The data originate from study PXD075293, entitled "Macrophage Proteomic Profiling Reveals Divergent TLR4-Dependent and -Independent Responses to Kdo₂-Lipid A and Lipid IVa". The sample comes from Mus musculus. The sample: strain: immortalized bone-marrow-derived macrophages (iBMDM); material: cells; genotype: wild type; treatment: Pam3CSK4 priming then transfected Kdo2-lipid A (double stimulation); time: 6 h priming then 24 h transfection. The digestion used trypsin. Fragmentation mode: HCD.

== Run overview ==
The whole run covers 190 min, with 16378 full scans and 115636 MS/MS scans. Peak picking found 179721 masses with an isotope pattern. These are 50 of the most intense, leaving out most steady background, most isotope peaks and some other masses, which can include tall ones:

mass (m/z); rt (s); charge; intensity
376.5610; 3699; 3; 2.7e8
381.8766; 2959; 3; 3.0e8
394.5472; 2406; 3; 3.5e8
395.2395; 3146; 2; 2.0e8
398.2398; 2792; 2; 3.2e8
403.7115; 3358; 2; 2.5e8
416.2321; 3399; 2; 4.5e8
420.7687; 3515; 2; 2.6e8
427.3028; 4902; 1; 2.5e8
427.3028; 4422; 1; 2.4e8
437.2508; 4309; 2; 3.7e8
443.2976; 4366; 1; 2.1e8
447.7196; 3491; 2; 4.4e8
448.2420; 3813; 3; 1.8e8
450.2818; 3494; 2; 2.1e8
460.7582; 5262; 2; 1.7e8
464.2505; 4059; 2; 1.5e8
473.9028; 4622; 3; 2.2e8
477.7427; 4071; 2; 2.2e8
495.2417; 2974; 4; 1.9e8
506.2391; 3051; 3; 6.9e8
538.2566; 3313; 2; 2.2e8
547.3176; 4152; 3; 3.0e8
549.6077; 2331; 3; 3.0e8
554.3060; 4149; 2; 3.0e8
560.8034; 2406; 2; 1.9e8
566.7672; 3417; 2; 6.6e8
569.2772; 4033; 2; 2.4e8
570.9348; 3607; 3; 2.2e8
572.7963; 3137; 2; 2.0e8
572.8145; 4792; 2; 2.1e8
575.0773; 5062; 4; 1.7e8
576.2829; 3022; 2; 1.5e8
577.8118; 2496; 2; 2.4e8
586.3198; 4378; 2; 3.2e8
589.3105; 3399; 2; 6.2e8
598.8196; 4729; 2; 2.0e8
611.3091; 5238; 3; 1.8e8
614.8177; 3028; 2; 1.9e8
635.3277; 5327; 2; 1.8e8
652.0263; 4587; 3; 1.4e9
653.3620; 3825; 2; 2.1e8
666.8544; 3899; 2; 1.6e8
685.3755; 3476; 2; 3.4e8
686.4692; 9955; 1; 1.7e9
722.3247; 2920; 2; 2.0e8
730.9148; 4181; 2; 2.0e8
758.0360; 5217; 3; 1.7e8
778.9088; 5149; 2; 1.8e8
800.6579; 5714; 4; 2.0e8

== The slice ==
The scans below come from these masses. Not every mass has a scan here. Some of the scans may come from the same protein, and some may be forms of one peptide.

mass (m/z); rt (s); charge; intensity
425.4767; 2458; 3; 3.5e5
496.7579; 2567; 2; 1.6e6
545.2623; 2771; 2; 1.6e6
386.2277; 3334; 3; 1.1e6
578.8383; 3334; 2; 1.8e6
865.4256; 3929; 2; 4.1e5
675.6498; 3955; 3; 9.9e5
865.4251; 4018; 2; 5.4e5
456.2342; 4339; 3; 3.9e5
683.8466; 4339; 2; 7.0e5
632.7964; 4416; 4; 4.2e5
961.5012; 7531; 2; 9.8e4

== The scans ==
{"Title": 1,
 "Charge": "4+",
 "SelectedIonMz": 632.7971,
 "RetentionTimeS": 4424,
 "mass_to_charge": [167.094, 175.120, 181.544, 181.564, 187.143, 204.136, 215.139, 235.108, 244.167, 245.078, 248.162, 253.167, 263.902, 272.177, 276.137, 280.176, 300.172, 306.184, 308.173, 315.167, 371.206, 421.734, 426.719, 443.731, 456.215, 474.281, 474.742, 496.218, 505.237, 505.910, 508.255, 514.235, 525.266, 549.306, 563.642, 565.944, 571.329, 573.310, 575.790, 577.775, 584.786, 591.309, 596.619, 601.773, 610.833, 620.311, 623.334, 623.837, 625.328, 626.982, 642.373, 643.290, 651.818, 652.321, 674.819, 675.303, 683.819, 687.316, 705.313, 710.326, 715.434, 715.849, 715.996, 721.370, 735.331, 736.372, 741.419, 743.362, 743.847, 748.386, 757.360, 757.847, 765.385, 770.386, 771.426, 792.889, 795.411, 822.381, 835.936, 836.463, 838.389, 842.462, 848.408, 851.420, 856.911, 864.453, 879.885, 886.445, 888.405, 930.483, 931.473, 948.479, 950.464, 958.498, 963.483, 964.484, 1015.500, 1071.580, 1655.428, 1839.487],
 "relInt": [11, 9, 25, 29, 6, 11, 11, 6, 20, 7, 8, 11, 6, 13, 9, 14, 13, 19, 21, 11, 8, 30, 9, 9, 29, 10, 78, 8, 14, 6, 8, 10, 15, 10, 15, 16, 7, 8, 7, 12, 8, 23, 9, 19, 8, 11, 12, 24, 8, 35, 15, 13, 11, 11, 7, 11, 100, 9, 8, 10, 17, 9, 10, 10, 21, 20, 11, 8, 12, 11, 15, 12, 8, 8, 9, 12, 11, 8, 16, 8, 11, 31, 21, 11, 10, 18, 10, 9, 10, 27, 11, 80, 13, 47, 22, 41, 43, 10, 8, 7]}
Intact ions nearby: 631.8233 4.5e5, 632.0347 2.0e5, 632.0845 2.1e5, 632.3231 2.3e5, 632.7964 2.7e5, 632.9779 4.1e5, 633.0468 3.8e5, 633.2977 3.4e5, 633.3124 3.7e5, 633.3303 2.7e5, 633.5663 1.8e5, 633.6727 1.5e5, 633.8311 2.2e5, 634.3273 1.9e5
Matched peaks: no assignments
Top hit: no peptide assigned

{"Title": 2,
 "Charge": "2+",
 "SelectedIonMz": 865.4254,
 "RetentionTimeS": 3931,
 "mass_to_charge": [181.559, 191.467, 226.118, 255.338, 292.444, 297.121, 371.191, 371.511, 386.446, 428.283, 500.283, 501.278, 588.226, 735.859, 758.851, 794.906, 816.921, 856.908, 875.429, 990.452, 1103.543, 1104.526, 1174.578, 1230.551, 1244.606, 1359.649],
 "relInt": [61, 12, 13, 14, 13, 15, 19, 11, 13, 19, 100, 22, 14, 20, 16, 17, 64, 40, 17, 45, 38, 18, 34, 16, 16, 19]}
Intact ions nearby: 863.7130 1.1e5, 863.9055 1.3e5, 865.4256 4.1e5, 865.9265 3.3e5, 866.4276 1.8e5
Matched peaks: no assignments
Top hit: none found

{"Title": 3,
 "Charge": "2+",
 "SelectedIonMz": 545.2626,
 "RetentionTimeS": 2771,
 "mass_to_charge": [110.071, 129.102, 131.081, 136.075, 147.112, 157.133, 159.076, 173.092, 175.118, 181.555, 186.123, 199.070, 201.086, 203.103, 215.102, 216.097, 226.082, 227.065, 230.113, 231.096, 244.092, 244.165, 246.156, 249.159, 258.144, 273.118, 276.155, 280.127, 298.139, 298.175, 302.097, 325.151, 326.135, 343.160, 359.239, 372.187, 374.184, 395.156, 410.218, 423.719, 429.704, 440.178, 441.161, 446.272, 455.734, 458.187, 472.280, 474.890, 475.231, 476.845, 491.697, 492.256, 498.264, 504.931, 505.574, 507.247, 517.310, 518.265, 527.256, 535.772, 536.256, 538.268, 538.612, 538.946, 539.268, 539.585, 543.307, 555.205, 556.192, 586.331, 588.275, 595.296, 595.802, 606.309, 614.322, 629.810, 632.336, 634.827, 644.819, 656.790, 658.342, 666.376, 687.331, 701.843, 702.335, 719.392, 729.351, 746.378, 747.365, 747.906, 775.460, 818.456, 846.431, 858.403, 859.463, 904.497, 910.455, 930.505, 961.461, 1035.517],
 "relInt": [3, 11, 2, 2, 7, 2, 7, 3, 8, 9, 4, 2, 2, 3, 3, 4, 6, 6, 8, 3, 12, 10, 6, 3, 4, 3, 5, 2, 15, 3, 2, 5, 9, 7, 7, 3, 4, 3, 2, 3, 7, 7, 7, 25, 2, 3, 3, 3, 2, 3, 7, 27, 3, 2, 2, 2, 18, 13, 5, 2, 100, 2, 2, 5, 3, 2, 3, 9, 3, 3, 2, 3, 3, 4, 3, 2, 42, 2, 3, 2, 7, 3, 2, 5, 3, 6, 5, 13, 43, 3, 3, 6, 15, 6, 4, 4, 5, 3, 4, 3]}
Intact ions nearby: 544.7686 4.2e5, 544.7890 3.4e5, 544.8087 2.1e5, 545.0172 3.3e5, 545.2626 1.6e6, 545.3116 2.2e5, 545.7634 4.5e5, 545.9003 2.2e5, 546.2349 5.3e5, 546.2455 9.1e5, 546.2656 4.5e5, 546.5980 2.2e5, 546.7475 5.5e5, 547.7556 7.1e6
Matched peaks: 536.256 (precursor-H2O++), 747.365 (y6), 632.336 (y5), 517.310 (y4), 846.431 (y7), 244.092 (b2), 326.135 (b3-NH3), 555.205 (b5-H2O), 175.118 (y1), 343.160 (b3), 441.161 (b4-NH3), 440.178 (b4-H2O), 226.082 (b2-H2O), 227.065 (b2-NH3), 325.151 (b3-H2O), 729.351 (y6-H2O), 216.097 (a2), 374.184 (y6++), 614.322 (y5-H2O), 423.719 (y7++), 215.102 (int. VD), 458.187 (b4), 556.192 (b5-NH3)
Top hit: NEVDDDVKR (likely)
Likely co-fragmented peptide: SGQVLEVSGSK, charge 2, m/z 545.79; its peaks: 147.112 (y1), 273.118 (b3), 372.187 (b4), 606.309 (y6), 719.392 (y7), 818.456 (y8)

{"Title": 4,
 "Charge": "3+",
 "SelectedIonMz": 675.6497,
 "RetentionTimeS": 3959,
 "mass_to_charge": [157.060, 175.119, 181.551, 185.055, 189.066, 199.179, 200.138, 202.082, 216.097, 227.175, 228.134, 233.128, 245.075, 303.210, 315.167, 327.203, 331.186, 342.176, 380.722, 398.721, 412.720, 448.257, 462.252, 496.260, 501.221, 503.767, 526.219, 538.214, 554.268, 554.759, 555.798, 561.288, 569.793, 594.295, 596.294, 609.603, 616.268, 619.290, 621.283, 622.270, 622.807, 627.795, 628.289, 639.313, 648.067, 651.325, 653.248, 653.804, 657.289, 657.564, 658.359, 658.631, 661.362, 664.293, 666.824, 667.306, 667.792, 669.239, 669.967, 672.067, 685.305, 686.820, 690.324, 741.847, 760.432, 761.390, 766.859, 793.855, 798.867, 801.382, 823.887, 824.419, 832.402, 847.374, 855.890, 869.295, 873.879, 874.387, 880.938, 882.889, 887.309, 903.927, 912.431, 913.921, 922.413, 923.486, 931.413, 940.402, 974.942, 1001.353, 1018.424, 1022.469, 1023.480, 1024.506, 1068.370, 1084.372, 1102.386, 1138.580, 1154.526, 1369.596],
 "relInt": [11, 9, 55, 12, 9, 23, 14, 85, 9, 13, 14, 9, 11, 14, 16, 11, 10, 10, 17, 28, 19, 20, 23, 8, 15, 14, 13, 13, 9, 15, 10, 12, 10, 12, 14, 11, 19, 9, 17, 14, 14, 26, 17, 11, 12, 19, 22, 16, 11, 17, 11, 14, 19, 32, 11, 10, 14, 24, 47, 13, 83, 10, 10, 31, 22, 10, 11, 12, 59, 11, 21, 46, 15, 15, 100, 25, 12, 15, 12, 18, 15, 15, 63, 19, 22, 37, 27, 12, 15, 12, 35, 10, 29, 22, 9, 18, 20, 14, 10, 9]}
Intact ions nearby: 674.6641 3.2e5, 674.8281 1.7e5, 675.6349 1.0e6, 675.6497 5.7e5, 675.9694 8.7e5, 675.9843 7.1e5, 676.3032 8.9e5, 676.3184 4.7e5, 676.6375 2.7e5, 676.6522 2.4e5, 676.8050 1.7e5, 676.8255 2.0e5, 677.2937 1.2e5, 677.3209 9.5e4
Matched peaks: 855.890 (y14++), 202.082 (b2), 685.305 (y11++), 912.431 (y15++), 798.867 (y13++), 669.967 (precursor-NH3+++), 741.847 (y12++), 627.795 (y10++), 823.887 (y14-CH4SO++), 315.167 (b3), 847.374 (y14-NH3++), 903.927 (y15-NH3++), 832.402 (y7), 303.210 (y2), 526.219 (b5-NH3), 185.055 (b2-NH3), 639.313 (b6-NH3), 342.176 (int. NLN), 761.390 (y6), 175.119 (y1), 1369.596 (y11)
Top hit: SNLNNIDFQM(+15.99)AAEEEKR (near certain)

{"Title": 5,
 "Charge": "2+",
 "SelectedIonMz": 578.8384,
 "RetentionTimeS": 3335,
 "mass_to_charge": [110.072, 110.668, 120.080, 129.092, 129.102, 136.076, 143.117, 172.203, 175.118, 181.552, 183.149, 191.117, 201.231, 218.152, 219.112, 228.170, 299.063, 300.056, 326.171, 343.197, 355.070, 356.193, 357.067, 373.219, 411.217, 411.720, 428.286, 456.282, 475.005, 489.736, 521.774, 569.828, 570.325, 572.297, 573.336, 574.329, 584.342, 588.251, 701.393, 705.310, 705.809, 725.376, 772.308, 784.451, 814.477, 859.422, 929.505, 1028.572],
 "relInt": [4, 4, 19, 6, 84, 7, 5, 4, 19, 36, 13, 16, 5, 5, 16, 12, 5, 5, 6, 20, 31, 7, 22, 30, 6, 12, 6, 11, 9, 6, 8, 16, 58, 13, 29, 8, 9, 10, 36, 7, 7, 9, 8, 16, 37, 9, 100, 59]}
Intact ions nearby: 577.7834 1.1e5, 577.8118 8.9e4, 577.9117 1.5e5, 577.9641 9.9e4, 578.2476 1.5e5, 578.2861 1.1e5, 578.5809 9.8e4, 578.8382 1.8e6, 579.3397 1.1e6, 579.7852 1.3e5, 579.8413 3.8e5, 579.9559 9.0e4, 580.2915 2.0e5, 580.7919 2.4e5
Matched peaks: 929.505 (y8), 1028.572 (y9), 570.325 (precursor-NH3++), 814.477 (y7), 701.393 (y6), 373.219 (y3), 573.336 (y5), 343.197 (b3), 175.118 (y1), 784.451 (b7), 569.828 (precursor-H2O++), 228.170 (b2), 456.282 (b4), 584.342 (b5), 356.193 (y3-NH3), 428.286 (a4), 326.171 (b3-NH3)
Top hit: KVDLQSLPTR (near certain)

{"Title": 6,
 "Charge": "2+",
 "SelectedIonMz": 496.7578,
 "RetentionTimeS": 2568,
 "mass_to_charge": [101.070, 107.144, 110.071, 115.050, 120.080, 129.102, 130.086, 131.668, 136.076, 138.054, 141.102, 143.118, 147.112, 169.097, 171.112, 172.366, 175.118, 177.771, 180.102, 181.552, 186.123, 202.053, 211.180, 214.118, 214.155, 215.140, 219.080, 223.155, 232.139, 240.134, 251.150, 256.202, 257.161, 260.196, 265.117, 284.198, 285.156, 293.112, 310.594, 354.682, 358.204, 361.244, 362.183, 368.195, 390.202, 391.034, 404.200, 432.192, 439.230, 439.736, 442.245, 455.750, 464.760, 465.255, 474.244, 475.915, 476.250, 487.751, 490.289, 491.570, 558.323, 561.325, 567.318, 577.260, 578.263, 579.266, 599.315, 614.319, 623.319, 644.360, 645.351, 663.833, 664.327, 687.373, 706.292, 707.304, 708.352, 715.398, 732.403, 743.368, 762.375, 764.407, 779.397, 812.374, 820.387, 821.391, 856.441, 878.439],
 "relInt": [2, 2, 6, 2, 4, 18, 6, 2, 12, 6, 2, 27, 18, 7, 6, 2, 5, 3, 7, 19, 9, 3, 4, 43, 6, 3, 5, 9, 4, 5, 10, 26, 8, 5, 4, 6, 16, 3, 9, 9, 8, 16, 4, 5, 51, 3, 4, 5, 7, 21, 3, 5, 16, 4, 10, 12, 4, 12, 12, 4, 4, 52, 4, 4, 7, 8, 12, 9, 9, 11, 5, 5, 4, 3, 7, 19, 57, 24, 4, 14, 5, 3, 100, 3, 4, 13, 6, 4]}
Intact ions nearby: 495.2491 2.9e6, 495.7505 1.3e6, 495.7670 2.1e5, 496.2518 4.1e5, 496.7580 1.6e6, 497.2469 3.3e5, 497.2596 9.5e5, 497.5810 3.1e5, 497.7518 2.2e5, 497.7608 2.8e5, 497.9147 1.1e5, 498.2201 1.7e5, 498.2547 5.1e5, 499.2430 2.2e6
Matched peaks: 779.397 (y7), 708.352 (y6), 561.325 (y5), 390.202 (y7++), 214.118 (b3), 143.118 (int. VA-CO), 715.398 (y7-CH4SO), 439.736 (y8++), 129.102 (y1-H2O), 147.112 (y1), 361.244 (y3), 285.156 (b4), 464.760 (precursor-CH4SO++), 487.751 (precursor-H2O++), 490.289 (y4), 644.360 (y6-CH4SO), 354.682 (y6++), 186.123 (a3), 257.161 (a4), 358.204 (y7-CH4SO++), 439.230 (b6-CH4SO), 171.112 (int. VA), 130.086 (y1-NH3), 432.192 (b5), 762.375 (y7-NH3), 260.196 (y2), 219.080 (int. AM(+15.99)), 368.195 (b5-CH4SO), 215.140 (int. TL), 115.050 (b2)
Top hit: GGVAM(+15.99)AETLK (near certain)

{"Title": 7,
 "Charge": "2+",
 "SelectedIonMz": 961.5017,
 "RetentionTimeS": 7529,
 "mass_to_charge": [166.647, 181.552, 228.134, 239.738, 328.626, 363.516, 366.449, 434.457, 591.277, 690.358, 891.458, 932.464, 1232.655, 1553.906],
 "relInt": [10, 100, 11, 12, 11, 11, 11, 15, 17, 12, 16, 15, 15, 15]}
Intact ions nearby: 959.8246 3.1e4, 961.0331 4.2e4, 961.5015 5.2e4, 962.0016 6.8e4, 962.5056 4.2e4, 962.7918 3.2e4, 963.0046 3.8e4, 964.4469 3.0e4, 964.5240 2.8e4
Matched peaks: 591.277 (b5), 891.458 (y8), 932.464 (b8), 1232.655 (y11), 228.134 (b2)
Top hit: (+57.02)-LGFSEVELVQM(+15.99)VVDGVK (long shot)

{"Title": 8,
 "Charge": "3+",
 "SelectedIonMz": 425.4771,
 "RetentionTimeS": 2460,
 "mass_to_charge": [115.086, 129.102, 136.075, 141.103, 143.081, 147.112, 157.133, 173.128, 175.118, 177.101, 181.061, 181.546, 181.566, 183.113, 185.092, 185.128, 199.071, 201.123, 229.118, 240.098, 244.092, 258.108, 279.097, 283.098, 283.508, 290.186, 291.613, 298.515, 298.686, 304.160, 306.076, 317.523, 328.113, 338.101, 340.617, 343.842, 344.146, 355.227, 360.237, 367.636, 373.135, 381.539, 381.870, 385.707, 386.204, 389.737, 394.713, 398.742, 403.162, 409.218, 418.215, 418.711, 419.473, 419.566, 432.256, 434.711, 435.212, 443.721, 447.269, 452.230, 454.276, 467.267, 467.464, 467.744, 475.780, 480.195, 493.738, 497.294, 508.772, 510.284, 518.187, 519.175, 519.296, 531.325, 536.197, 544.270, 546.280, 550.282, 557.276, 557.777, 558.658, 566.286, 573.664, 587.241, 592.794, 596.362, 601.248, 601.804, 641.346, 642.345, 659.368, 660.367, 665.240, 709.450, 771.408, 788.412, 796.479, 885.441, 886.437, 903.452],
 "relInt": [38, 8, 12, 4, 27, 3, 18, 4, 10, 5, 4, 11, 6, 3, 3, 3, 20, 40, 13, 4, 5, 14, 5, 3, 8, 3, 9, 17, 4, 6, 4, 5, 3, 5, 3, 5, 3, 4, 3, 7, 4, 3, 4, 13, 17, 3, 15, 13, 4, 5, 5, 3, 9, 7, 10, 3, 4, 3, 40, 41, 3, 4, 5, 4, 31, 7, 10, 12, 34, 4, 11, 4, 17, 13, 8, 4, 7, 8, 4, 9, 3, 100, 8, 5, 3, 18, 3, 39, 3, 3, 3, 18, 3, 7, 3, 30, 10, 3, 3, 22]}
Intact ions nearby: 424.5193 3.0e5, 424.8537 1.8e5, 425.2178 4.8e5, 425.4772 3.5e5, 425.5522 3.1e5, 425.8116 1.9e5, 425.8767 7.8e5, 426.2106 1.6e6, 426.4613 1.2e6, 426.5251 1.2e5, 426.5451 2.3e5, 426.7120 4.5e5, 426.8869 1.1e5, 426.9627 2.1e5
Matched peaks: no assignments
Top hit: no confident match

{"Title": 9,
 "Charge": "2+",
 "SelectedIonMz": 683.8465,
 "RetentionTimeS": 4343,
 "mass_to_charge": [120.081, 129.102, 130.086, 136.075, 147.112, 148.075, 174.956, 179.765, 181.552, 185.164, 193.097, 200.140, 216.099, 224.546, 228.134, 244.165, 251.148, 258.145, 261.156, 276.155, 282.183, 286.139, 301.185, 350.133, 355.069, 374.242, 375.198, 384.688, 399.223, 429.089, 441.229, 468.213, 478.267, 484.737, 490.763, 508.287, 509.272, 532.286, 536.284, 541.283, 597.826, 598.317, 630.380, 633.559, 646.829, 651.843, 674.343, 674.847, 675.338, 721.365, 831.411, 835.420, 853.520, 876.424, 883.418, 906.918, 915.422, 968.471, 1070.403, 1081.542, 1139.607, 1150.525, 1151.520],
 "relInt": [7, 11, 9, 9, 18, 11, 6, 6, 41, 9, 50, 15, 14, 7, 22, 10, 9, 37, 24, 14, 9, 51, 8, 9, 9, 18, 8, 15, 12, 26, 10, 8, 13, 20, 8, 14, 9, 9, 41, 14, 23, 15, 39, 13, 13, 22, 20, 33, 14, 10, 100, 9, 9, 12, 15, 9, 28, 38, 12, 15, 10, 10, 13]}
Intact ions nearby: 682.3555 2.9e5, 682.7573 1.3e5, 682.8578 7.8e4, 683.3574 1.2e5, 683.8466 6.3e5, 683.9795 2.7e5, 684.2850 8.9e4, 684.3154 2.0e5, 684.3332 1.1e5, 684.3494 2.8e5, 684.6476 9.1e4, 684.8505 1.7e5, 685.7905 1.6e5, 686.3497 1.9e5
Matched peaks: 286.139 (b3), 968.471 (y8), 258.145 (a3), 674.847 (precursor-H2O++), 261.156 (y2), 484.737 (y8++), 147.112 (y1), 1081.542 (y9), 541.283 (y9++), 675.338 (precursor-NH3++), 399.223 (b4), 129.102 (y1-H2O), 136.075 (immonium Y), 130.086 (y1-NH3)
Top hit: SPTLLSQDTYNK (very likely)

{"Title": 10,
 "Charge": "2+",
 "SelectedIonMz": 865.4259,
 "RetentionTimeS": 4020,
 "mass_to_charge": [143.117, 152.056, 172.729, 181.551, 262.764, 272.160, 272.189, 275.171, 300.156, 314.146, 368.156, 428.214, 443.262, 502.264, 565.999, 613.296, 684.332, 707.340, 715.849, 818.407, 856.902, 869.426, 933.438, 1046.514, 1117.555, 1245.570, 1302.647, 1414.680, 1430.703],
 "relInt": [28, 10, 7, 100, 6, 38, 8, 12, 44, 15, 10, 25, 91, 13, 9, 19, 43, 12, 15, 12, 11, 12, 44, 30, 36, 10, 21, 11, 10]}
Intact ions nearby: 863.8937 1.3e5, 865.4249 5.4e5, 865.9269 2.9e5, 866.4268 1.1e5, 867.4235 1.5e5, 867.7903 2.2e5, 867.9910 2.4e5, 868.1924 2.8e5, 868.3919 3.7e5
Matched peaks: 443.262 (y4), 300.156 (b2), 933.438 (y8), 684.332 (b6), 272.160 (a2), 1117.555 (y10), 1046.514 (y9), 143.117 (a1), 428.214 (b3), 1302.647 (y12), 613.296 (b5), 314.146 (int. QGQ), 715.849 (y13++), 707.340 (y13-NH3++), 275.171 (y2), 818.407 (y7), 856.902 (precursor-NH3++), 1430.703 (y13)
Top hit: (+57.02)-LEQGQAIDDLM(+15.99)PAQK (toss-up); LE(+57.02)QGQAIDDLM(+15.99)PAQK (long shot)

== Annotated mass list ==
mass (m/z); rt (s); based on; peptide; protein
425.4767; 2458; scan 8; unknown; -
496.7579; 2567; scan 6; GGVAM(+15.99)AETLK; Rangap1
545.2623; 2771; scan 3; NEVDDDVKR (uncertain); -
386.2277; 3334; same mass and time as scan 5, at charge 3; KVDLQSLPTR; Dpy30
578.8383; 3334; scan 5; KVDLQSLPTR; Dpy30
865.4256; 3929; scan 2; unknown; -
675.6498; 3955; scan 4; SNLNNIDFQM(+15.99)AAEEEKR; Adsl
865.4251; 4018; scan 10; (+57.02)-LEQGQAIDDLM(+15.99)PAQK (uncertain); Ckb, if the peptide is right
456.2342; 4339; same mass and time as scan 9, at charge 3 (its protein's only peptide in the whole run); SPTLLSQDTYNK; Mlip (rests on one peptide)
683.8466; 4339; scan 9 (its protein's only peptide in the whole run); SPTLLSQDTYNK; Mlip (rests on one peptide)
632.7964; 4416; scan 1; unknown; -
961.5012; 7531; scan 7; (+57.02)-LGFSEVELVQM(+15.99)VVDGVK (only a guess); Ckb, if the peptide is right